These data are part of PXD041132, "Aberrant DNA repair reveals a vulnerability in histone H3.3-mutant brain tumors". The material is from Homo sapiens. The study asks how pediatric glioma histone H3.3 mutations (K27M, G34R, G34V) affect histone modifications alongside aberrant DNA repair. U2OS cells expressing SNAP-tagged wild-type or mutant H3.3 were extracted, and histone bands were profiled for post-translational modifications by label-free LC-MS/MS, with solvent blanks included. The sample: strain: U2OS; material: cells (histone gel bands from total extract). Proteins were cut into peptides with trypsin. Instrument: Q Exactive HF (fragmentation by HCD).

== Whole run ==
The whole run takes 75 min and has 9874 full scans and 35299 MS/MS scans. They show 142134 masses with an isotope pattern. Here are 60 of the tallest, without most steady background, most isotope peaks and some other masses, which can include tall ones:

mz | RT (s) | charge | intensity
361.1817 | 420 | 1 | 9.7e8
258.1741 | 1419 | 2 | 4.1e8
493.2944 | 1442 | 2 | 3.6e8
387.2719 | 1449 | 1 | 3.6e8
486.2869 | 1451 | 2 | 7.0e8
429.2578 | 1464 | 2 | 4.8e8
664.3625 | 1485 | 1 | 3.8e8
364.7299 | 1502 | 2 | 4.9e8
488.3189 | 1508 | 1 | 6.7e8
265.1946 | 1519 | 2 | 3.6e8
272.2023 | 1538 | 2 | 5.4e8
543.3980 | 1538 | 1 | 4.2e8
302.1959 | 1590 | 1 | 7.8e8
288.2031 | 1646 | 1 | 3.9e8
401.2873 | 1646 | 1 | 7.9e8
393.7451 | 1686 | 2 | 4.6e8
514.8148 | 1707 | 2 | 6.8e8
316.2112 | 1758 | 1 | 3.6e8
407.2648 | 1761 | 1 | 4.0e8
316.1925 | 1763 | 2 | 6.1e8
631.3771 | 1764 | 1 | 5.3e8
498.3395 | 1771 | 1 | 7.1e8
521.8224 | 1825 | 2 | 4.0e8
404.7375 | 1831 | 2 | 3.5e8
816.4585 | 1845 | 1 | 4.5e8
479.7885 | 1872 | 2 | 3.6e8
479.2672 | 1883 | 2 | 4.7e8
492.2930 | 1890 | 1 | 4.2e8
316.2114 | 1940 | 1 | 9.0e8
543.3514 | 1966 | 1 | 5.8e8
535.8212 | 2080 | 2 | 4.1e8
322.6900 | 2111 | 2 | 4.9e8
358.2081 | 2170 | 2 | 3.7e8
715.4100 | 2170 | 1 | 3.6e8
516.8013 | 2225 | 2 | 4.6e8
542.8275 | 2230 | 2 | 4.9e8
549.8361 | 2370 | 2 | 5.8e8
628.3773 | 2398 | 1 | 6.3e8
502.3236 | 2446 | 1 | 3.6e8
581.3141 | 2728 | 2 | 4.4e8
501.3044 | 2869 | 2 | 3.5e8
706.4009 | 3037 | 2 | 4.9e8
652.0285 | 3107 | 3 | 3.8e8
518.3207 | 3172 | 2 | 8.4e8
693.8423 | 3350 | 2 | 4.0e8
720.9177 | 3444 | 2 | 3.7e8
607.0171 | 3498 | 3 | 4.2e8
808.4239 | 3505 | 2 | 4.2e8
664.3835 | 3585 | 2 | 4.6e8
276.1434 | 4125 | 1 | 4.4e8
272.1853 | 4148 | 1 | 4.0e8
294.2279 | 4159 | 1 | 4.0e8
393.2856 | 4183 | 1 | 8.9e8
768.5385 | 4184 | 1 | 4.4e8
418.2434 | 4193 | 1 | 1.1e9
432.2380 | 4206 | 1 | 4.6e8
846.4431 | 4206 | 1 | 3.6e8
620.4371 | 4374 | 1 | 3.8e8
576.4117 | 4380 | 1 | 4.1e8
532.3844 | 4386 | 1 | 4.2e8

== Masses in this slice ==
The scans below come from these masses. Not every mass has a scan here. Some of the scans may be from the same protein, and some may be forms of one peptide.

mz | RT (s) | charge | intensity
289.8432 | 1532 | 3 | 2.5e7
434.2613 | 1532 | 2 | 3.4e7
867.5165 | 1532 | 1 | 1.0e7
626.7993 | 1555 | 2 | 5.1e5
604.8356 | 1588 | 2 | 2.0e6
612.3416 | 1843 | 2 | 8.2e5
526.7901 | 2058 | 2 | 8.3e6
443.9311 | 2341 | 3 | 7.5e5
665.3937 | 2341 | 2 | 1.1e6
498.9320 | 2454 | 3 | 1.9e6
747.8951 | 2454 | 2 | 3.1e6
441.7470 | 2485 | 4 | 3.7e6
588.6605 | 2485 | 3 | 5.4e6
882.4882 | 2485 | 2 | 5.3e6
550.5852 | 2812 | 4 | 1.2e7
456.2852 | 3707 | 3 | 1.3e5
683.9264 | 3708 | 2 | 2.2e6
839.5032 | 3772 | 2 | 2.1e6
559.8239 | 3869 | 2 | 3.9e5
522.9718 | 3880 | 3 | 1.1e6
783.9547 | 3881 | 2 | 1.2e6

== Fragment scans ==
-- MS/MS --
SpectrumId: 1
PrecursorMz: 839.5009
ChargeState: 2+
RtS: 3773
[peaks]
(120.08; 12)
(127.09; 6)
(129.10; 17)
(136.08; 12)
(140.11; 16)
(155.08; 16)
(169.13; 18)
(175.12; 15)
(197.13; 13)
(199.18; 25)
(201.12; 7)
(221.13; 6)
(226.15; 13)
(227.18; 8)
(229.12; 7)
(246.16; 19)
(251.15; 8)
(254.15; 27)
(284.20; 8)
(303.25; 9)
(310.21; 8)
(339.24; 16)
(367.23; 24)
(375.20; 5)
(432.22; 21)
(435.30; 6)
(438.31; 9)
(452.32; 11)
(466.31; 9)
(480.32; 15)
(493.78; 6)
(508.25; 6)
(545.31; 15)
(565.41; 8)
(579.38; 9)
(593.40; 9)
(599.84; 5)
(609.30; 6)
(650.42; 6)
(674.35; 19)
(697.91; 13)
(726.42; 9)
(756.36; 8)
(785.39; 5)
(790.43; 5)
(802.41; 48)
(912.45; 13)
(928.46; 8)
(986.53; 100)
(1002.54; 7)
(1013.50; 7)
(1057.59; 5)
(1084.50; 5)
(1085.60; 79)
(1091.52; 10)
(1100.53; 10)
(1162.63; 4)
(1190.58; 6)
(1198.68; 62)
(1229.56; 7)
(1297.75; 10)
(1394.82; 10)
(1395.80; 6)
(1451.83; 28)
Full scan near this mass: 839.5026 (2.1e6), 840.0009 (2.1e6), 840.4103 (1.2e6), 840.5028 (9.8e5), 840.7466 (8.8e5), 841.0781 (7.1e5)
Ion assignments: [(175.12, "y_1"), (246.16, "y_2"), (375.20, "y_3"), (432.22, "y_4"), (545.31, "y_5"), (674.35, "y_6"), (802.41, "y_7"), (986.53, "y_8"), (1085.60, "y_9"), (1198.68, "y_10"), (599.84, "y_10++"), (1297.75, "y_11"), (697.91, "y_12++"), (1451.83, "y_13"), (726.42, "y_13++"), (227.18, "b_2"), (284.20, "b_3"), (480.32, "b_5"), (593.40, "b_6"), (199.18, "a_2"), (452.32, "a_5"), (565.41, "a_6"), (127.09, "internal-GP-CO"), (155.08, "internal-GP"), (169.13, "internal-PV-CO"), (197.13, "internal-PV"), (254.15, "internal-GPV"), (310.21, "internal-PVL"), (367.23, "internal-LGPV")]
Ranking: {"LLGPVLVK[Propionyl]QELGEAR": "90%"}
Source protein: Prefoldin subunit 6 (PFDN6, O15212)

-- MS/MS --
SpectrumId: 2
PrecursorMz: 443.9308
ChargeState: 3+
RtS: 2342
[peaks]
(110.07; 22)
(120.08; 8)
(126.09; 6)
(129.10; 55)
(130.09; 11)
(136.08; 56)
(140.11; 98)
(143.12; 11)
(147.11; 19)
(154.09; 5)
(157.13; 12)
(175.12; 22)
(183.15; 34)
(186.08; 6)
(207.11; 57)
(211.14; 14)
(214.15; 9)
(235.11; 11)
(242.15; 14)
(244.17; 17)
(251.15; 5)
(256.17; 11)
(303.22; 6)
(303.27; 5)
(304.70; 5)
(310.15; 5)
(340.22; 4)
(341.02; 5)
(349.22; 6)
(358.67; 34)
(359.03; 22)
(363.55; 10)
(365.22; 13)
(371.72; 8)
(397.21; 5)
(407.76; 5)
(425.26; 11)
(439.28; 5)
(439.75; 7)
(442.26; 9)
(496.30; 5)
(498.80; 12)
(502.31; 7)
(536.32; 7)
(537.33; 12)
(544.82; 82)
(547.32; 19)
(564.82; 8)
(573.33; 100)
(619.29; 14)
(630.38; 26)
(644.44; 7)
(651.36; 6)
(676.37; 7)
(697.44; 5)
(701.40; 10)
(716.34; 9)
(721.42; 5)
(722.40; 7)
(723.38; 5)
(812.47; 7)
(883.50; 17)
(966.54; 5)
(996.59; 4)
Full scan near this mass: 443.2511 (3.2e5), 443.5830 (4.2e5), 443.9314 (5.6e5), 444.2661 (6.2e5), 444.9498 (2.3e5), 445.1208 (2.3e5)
Ion assignments: [(175.12, "y_1"), (425.26, "y_3"), (651.36, "y_5"), (722.40, "y_6"), (439.75, "y_7++"), (496.30, "y_8++"), (544.82, "y_9++"), (363.55, "y_9+++"), (573.33, "y_10++"), (242.15, "b_2"), (304.70, "b_5++"), (340.22, "b_6++"), (536.32, "y_9-NH3++"), (564.82, "y_10-NH3++"), (157.13, "a_1"), (214.15, "a_2"), (110.07, "imm. H")]
Ranking: {"K[Propionyl]GPIRAPEHLR": "90%"}
Source protein: E3 ubiquitin-protein ligase RNF113A (RNF113A, O15541)

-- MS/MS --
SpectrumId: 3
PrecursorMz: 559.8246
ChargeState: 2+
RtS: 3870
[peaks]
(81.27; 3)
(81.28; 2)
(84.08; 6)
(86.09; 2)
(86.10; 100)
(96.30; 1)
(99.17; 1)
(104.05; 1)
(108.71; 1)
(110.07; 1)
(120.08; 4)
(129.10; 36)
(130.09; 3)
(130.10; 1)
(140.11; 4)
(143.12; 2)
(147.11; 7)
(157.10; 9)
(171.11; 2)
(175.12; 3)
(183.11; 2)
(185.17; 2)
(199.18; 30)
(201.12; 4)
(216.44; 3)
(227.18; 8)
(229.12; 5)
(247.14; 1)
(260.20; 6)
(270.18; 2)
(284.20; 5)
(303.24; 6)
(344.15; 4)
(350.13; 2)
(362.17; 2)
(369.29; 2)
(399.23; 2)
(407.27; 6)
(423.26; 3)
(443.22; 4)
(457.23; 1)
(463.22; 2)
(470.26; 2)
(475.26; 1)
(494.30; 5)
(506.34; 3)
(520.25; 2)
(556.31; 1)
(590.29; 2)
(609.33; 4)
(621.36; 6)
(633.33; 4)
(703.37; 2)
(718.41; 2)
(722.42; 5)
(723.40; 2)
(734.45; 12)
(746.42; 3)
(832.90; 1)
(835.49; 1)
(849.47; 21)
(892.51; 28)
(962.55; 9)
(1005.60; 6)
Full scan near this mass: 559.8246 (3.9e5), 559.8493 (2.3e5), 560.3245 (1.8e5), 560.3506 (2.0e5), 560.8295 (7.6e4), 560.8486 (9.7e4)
Ion assignments: [(147.11, "y_1"), (260.20, "y_2"), (407.27, "y_3"), (506.34, "y_4"), (621.36, "y_5"), (734.45, "y_6"), (849.47, "y_7"), (962.55, "y_8"), (157.10, "b_2"), (270.18, "b_3"), (130.09, "y_1-NH3"), (129.10, "a_2"), (201.12, "internal-ID-CO"), (229.12, "internal-ID"), (247.14, "internal-VF"), (344.15, "internal-DLD"), (362.17, "internal-DVF"), (443.22, "internal-DLDV"), (457.23, "internal-IDLD"), (475.26, "internal-LDVF"), (84.08, "imm. K-NH3"), (86.10, "imm. L/I"), (120.08, "imm. F")]
Ranking: {"GVIDLDVFLK": "99%"}
Source protein: Tumor susceptibility gene 101 protein (TSG101, Q99816)
Probable co-eluting peptide: ILGLLDAYLK/2 at m/z 559.85, with b_2 227.18, b_3 284.20, y_3 423.26, y_4 494.30, y_5 609.33, y_6 722.42, y_7 835.49, y_8 892.51, y_9 1005.60

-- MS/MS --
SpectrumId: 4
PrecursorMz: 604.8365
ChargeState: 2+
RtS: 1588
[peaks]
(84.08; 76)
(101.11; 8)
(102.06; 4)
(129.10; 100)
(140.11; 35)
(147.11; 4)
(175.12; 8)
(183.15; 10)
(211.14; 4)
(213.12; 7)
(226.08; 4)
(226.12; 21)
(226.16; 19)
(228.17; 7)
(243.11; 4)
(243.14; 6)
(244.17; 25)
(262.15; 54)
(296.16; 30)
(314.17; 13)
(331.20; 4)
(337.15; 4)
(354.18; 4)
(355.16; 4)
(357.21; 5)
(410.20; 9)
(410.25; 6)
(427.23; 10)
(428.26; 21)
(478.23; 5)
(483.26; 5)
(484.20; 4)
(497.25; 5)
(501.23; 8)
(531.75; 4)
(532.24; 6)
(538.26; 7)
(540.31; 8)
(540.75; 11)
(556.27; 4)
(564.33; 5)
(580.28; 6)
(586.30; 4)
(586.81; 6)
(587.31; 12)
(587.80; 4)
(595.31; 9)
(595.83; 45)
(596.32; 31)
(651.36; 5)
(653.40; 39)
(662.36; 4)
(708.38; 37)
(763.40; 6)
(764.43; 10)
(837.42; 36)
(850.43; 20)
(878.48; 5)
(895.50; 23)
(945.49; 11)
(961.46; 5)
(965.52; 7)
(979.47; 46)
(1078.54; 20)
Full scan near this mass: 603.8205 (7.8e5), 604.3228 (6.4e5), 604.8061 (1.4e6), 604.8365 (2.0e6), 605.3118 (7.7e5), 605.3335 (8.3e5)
Ion assignments: [(147.11, "y_1"), (244.17, "y_2"), (428.26, "y_8++"), (226.08, "b_2"), (354.18, "b_3"), (538.26, "b_5"), (965.52, "b_9"), (483.26, "b_9++"), (129.10, "y_1-H2O"), (226.16, "y_2-H2O"), (653.40, "y_6-H2O"), (540.31, "y_10-H2O++"), (337.15, "b_3-NH3"), (595.83, "precursor-H2O++"), (596.32, "precursor-NH3++"), (427.23, "internal-NKPS"), (84.08, "imm. K-NH3"), (101.11, "imm. K")]
Ranking: {"[Gln->pyro-Glu]-QNKPSSVIQPK": "50%"}
Source protein: CMT1A duplicated region transcript 4 protein (CDRT4, Q8N9R6), if the peptide is right

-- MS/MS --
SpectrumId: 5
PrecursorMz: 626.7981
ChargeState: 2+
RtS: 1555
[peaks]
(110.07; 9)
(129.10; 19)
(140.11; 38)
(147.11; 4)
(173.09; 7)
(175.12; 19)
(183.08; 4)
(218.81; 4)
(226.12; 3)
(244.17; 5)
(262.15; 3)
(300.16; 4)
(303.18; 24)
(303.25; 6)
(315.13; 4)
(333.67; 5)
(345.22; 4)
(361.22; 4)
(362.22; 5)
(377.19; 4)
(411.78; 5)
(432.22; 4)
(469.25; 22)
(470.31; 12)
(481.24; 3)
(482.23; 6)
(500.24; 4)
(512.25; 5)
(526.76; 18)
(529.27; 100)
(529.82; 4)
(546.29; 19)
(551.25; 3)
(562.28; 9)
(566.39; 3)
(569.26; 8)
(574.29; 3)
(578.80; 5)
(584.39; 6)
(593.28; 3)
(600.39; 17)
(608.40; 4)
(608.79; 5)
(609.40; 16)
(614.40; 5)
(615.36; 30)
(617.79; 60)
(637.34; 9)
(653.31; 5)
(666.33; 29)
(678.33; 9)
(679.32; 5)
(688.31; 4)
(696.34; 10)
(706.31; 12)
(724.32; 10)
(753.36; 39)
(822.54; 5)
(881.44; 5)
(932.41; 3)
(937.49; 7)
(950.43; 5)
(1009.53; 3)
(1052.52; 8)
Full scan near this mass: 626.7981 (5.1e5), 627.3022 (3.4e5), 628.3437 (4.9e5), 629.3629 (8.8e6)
Ion assignments: [(175.12, "y_1"), (303.18, "y_2"), (432.22, "y_3"), (529.27, "y_4"), (666.33, "y_5"), (333.67, "y_5++"), (753.36, "y_6"), (377.19, "y_6++"), (937.49, "y_7"), (469.25, "y_7++"), (1052.52, "y_8"), (526.76, "y_8++"), (562.28, "y_9++"), (500.24, "b_4"), (724.32, "b_6"), (950.43, "b_8"), (512.25, "y_4-NH3"), (183.08, "b_2-H2O"), (482.23, "b_4-H2O"), (569.26, "b_5-H2O"), (706.31, "b_6-H2O"), (932.41, "b_8-H2O"), (173.09, "a_2"), (696.34, "a_6"), (617.79, "precursor-H2O++"), (300.16, "internal-DK[Propionyl]"), (110.07, "imm. H")]
Ranking: {"EADK[Propionyl]SHPEQR": "90%"}
Source protein: Na(+)/H(+) exchange regulatory cofactor NHE-RF1 (NHERF1, O14745)

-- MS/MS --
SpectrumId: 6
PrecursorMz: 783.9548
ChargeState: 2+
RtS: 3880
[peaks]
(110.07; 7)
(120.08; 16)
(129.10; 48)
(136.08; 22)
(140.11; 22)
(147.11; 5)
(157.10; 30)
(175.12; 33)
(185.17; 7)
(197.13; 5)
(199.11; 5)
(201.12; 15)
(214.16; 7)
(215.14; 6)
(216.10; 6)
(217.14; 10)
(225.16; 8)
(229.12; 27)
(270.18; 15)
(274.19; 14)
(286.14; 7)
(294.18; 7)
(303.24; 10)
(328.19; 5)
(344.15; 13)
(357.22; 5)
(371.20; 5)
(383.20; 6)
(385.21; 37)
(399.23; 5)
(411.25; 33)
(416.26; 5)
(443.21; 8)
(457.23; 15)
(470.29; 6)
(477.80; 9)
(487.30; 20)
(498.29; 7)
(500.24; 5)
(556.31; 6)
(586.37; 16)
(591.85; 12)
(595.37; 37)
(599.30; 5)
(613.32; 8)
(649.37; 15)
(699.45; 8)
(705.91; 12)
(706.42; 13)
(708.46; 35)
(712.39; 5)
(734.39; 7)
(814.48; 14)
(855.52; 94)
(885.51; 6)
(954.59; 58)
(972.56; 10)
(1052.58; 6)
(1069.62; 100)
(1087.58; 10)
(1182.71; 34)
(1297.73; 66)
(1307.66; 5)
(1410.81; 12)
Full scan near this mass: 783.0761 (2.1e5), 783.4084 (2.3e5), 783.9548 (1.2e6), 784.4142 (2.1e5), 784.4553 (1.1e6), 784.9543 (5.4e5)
Compared with scan 3, the neutral mass is about 448.26 Da heavier. Recurring here: that scan's b_2 and b_3. Moved by the same mass: scan 3's y_1 to 595.37 (y_4 here), y_2 to 708.46 (y_5 here), y_3 to 855.52 (y_6 here), y_4 to 954.59 (y_7 here), y_5 to 1069.62 (y_8 here).
Ion assignments: [(175.12, "y_1"), (274.19, "y_2"), (411.25, "y_3"), (595.37, "y_4"), (708.46, "y_5"), (855.52, "y_6"), (954.59, "y_7"), (477.80, "y_7++"), (1069.62, "y_8"), (1182.71, "y_9"), (591.85, "y_9++"), (1297.73, "y_10"), (649.37, "y_10++"), (1410.81, "y_11"), (705.91, "y_11++"), (157.10, "b_2"), (270.18, "b_3"), (385.21, "b_4"), (498.29, "b_5"), (613.32, "b_6"), (712.39, "b_7"), (972.56, "b_9"), (1052.58, "y_8-NH3"), (129.10, "a_2"), (357.22, "a_4"), (201.12, "internal-ID-CO"), (229.12, "internal-ID"), (328.19, "internal-VID"), (344.15, "internal-DLD"), (443.21, "internal-DLDV"), (457.23, "internal-IDLD"), (110.07, "imm. H"), (120.08, "imm. F"), (706.42, "y_11++ isotope")]
Ranking: {"GVIDLDVFLK[Propionyl]HVR": "90%"}
Source protein: Tumor susceptibility gene 101 protein (TSG101, Q99816)

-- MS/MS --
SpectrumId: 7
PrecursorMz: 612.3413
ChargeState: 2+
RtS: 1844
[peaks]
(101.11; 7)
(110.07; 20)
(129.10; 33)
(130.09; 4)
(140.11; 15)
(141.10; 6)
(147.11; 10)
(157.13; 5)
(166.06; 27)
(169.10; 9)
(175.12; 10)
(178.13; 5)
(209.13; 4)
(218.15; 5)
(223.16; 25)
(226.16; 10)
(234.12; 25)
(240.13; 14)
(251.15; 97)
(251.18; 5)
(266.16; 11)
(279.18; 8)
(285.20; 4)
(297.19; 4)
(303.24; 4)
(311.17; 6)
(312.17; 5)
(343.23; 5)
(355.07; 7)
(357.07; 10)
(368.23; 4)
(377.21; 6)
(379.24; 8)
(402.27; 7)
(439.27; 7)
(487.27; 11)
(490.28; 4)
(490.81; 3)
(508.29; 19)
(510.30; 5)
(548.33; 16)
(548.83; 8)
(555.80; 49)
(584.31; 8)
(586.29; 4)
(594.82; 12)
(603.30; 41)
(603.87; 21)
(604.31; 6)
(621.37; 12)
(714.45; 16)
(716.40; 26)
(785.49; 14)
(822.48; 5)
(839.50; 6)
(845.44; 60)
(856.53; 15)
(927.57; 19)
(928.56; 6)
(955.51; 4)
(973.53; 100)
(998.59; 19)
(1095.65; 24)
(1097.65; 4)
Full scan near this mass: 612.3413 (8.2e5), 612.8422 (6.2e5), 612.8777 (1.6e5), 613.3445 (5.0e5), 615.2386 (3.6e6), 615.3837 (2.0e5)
Ion assignments: [(175.12, "y_1"), (716.40, "y_6"), (845.44, "y_7"), (973.53, "y_8"), (487.27, "y_8++"), (555.80, "y_9++"), (251.15, "b_2"), (379.24, "b_3"), (508.29, "b_4"), (621.37, "b_5"), (490.28, "b_4-H2O"), (223.16, "a_2"), (266.16, "internal-HK"), (101.11, "imm. K"), (110.07, "imm. H")]
Ranking: {"LHKEIPETTR": "99%"}
Source protein: U4/U6 small nuclear ribonucleoprotein Prp4 (PRPF4, O43172)

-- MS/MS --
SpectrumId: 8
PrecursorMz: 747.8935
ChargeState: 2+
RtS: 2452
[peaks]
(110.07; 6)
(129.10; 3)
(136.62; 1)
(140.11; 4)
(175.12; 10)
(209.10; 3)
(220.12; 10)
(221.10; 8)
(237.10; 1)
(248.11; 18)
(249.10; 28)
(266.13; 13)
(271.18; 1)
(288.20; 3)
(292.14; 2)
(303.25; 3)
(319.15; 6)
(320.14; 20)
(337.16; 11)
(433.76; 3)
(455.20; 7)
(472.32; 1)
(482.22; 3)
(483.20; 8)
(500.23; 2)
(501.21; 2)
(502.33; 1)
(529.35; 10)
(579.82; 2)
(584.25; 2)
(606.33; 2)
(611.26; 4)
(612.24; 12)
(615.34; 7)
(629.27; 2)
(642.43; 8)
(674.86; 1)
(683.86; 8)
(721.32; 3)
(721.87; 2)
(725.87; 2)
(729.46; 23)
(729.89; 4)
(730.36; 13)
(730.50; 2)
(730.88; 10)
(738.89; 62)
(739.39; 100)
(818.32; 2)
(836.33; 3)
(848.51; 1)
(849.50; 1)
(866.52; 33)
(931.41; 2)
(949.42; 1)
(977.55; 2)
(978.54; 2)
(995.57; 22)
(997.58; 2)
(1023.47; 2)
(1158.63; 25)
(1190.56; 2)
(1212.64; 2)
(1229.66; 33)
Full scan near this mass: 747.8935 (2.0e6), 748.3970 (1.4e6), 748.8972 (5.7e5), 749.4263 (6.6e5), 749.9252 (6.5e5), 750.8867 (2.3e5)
Ion assignments: [(175.12, "y_1"), (288.20, "y_2"), (472.32, "y_3"), (529.35, "y_4"), (642.43, "y_5"), (729.46, "y_6"), (866.52, "y_7"), (433.76, "y_7++"), (995.57, "y_8"), (1158.63, "y_9"), (579.82, "y_9++"), (1229.66, "y_10"), (615.34, "y_10++"), (683.86, "y_11++"), (266.13, "b_2"), (337.16, "b_3"), (500.23, "b_4"), (629.27, "b_5"), (1023.47, "b_9"), (271.18, "y_2-NH3"), (848.51, "y_7-H2O"), (977.55, "y_8-H2O"), (978.54, "y_8-NH3"), (1212.64, "y_10-NH3"), (606.33, "y_10-H2O++"), (674.86, "y_11-H2O++"), (248.11, "b_2-H2O"), (249.10, "b_2-NH3"), (319.15, "b_3-H2O"), (320.14, "b_3-NH3"), (482.22, "b_4-H2O"), (483.20, "b_4-NH3"), (611.26, "b_5-H2O"), (612.24, "b_5-NH3"), (836.33, "b_7-NH3"), (949.42, "b_8-NH3"), (1190.56, "b_10-NH3"), (738.89, "precursor-H2O++"), (739.39, "precursor-NH3++"), (209.10, "internal-HA"), (501.21, "internal-HAYE"), (110.07, "imm. H")]
Ranking: {"QHAYEHSLGK[Propionyl]LR": "90%"}
Source protein: Perilipin-3 (PLIN3, O60664)

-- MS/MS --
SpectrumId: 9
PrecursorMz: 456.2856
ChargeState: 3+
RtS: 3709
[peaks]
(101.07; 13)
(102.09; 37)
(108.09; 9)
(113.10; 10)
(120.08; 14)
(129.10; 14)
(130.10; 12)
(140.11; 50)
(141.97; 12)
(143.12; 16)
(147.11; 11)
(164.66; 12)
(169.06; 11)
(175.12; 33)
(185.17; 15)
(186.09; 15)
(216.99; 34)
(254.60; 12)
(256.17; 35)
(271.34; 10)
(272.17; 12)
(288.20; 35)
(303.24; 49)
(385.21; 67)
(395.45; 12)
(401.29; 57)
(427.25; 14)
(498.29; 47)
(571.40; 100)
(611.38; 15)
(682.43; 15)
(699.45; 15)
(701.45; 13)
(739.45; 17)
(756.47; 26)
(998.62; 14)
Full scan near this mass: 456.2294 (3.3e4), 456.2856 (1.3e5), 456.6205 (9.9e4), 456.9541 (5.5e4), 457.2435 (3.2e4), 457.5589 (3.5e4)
Ion assignments: [(175.12, "y_1"), (288.20, "y_2"), (401.29, "y_3"), (571.40, "y_5"), (699.45, "y_6"), (756.47, "y_7"), (256.17, "b_2"), (385.21, "b_3"), (498.29, "b_4"), (611.38, "b_5"), (427.25, "b_8++"), (682.43, "y_6-NH3"), (739.45, "y_7-NH3"), (186.09, "internal-GQ"), (101.07, "imm. Q")]
Ranking: {"AK[Propionyl]ELLGQGLLLR": "90%"}
Source protein: Eukaryotic translation initiation factor 3 subunit C-like protein (EIF3CL, B5ME19) (or a close relative)

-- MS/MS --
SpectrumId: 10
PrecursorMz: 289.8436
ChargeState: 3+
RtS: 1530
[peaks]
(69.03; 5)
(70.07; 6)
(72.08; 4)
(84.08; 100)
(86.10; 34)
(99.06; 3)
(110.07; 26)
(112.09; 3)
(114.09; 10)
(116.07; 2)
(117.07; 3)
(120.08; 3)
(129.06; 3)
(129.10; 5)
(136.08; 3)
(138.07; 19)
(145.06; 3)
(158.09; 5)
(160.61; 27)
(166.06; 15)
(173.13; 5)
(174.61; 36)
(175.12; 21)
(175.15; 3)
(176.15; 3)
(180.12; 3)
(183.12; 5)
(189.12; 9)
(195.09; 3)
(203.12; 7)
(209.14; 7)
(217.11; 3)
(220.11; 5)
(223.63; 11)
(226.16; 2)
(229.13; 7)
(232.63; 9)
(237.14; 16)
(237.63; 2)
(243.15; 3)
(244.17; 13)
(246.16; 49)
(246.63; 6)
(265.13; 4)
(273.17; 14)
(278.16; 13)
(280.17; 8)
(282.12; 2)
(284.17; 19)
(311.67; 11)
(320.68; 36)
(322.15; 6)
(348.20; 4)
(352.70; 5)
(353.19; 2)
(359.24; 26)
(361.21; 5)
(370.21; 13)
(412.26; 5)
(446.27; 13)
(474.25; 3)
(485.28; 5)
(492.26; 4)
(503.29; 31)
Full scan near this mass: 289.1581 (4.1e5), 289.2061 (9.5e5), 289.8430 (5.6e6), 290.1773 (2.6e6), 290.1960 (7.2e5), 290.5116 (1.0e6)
Ion assignments: [(175.12, "y_1"), (246.16, "y_2"), (359.24, "y_3"), (180.12, "y_3++"), (446.27, "y_4"), (503.29, "y_5"), (320.68, "y_6++"), (370.21, "y_7++"), (183.12, "b_3++"), (158.09, "y_1-NH3"), (229.13, "y_2-NH3"), (485.28, "y_5-H2O"), (243.15, "y_5-H2O++"), (311.67, "y_6-H2O++"), (361.21, "y_7-H2O++"), (348.20, "b_3-NH3"), (174.61, "b_3-NH3++"), (203.12, "b_4-NH3++"), (492.26, "b_5-NH3"), (246.63, "b_5-NH3++"), (284.17, "precursor-NH3+++"), (117.07, "internal-GS-CO"), (145.06, "internal-GS"), (195.09, "internal-HG"), (209.14, "internal-VH-CO"), (237.14, "internal-VH"), (282.12, "internal-HGS"), (72.08, "imm. V"), (84.08, "imm. K-NH3"), (86.10, "imm. L/I"), (110.07, "imm. H"), (112.09, "imm. R-NH3")]
Ranking: {"KVHGSLAR": "99%"}
Source protein: Ubiquitin-like FUBI-ribosomal protein eS30 fusion protein (FAU, P62861)

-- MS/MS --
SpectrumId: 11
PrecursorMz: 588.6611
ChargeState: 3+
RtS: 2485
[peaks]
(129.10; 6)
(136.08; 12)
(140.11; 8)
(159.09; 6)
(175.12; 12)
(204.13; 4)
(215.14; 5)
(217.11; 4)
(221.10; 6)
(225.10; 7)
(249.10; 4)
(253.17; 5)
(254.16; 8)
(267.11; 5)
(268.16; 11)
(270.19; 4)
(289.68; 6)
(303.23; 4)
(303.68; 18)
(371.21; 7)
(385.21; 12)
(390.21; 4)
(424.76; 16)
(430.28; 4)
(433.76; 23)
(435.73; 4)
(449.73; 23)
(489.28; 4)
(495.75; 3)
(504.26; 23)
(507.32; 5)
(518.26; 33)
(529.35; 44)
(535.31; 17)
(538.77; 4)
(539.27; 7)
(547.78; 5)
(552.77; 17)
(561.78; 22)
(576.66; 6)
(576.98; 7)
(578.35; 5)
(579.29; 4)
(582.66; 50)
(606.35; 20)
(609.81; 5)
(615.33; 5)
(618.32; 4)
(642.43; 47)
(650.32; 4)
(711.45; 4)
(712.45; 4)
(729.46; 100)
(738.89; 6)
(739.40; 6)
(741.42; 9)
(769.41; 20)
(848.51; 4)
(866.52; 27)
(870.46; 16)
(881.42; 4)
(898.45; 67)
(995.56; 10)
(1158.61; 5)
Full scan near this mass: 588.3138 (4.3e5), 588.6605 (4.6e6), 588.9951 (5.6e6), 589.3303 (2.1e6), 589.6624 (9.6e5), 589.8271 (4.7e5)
Against scan 8, this peptide measures about 269.19 Da heavier. Recurring here: scan 8's y_1, y_4, y_5, y_6, y_7, y_7++, y_8 and y_10++. Shifted by that mass: scan 8's b_2 to 535.31 (b_4 here), b_3 to 606.35 (b_5 here), b_4 to 769.41 (b_6 here), b_5 to 898.45 (b_7 here).
Ion assignments: [(175.12, "y_1"), (529.35, "y_4"), (642.43, "y_5"), (729.46, "y_6"), (866.52, "y_7"), (433.76, "y_7++"), (995.56, "y_8"), (615.33, "y_10++"), (270.19, "b_2"), (535.31, "b_4"), (268.16, "b_4++"), (606.35, "b_5"), (303.68, "b_5++"), (769.41, "b_6"), (385.21, "b_6++"), (898.45, "b_7"), (449.73, "b_7++"), (518.26, "b_8++"), (561.78, "b_9++"), (618.32, "b_10++"), (738.89, "b_12++"), (711.45, "y_6-H2O"), (848.51, "y_7-H2O"), (424.76, "y_7-H2O++"), (489.28, "y_8-H2O++"), (253.17, "b_2-NH3"), (881.42, "b_7-NH3"), (552.77, "b_9-H2O++"), (507.32, "a_4"), (578.35, "a_5"), (741.42, "a_6"), (870.46, "a_7"), (582.66, "precursor-H2O+++"), (225.10, "internal-HS"), (249.10, "internal-EH-H2O"), (267.11, "internal-EH"), (136.08, "imm. Y"), (739.40, "b_12++ isotope")]
Ranking: {"LRQHAYEHSLGK[Propionyl]LR": "90%"}
Source protein: Perilipin-3 (PLIN3, O60664)

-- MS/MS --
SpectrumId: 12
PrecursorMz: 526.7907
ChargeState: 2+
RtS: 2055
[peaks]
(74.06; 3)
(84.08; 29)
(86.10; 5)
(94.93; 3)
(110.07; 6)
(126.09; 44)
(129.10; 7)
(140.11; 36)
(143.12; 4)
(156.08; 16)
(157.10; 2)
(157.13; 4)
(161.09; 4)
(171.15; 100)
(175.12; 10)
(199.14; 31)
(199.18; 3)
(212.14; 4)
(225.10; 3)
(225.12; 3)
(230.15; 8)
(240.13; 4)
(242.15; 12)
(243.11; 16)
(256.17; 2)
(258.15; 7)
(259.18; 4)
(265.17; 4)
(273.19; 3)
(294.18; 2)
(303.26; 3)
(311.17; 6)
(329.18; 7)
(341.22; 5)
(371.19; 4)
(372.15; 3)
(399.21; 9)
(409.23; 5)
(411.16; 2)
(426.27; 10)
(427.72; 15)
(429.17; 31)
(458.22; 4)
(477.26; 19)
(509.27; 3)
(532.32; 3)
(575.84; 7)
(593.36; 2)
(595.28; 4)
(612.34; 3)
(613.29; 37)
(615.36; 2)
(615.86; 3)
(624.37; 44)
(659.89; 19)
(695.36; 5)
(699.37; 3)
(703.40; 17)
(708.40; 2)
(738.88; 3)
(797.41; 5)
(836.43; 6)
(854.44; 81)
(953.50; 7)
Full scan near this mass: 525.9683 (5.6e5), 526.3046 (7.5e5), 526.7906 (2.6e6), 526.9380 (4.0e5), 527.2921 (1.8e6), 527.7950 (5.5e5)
Ion assignments: [(156.08, "y_1"), (243.11, "y_2"), (372.15, "y_3"), (429.17, "y_4"), (613.29, "y_5"), (797.41, "y_6"), (399.21, "y_6++"), (854.44, "y_7"), (427.72, "y_7++"), (953.50, "y_8"), (477.26, "y_8++"), (199.14, "b_2"), (256.17, "b_3"), (341.22, "b_6++"), (225.10, "y_2-H2O"), (411.16, "y_4-H2O"), (595.28, "y_5-H2O"), (836.43, "y_7-H2O"), (171.15, "a_2"), (129.10, "internal-VG-CO"), (157.10, "internal-VG"), (242.15, "internal-GK[Propionyl]"), (371.19, "internal-K[Propionyl]GE"), (426.27, "internal-GK[Propionyl]K[Propionyl]"), (458.22, "internal-K[Propionyl]GES"), (110.07, "imm. H")]
Ranking: {"VVGK[Propionyl]K[Propionyl]GESH": "90%"}
Source protein: Thioredoxin-like protein 1 (TXNL1, O43396)

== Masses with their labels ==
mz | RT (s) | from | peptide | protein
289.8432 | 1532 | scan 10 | KVHGSLAR | FAU
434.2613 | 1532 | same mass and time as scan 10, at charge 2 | KVHGSLAR | FAU
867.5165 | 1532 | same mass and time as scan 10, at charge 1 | KVHGSLAR | FAU
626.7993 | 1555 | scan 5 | EADK[Propionyl]SHPEQR | NHERF1
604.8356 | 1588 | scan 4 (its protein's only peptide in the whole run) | [Gln->pyro-Glu]-QNKPSSVIQPK (uncertain) | CDRT4, if the peptide is right (rests on one peptide)
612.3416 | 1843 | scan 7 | LHKEIPETTR | PRPF4
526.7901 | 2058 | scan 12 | VVGK[Propionyl]K[Propionyl]GESH | TXNL1
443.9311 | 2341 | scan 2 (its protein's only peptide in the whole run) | K[Propionyl]GPIRAPEHLR | RNF113A (rests on one peptide)
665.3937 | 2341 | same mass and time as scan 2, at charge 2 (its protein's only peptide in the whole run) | K[Propionyl]GPIRAPEHLR | RNF113A (rests on one peptide)
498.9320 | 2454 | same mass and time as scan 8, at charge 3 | QHAYEHSLGK[Propionyl]LR | PLIN3
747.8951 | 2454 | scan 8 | QHAYEHSLGK[Propionyl]LR | PLIN3
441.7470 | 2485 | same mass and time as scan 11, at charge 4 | LRQHAYEHSLGK[Propionyl]LR | PLIN3
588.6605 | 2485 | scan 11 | LRQHAYEHSLGK[Propionyl]LR | PLIN3
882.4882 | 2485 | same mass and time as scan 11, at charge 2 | LRQHAYEHSLGK[Propionyl]LR | PLIN3
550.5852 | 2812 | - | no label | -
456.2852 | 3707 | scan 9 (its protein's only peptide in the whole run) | AK[Propionyl]ELLGQGLLLR | EIF3CL (or a close relative) (rests on one peptide)
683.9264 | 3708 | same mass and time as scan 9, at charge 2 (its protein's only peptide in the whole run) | AK[Propionyl]ELLGQGLLLR | EIF3CL (or a close relative) (rests on one peptide)
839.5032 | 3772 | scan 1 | LLGPVLVK[Propionyl]QELGEAR | PFDN6
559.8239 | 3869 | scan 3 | GVIDLDVFLK | TSG101
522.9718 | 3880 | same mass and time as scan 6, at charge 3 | GVIDLDVFLK[Propionyl]HVR | TSG101
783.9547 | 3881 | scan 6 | GVIDLDVFLK[Propionyl]HVR | TSG101

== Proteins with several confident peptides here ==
- Scans 3 and 6: 2 peptides of Tumor susceptibility gene 101 protein (TSG101, Q99816). These scans cover residues 352-364 of its 390 residues.
- Scans 8 and 11: 2 peptides of Perilipin-3 (PLIN3, O60664). These scans cover residues 246-259 of its 434 residues.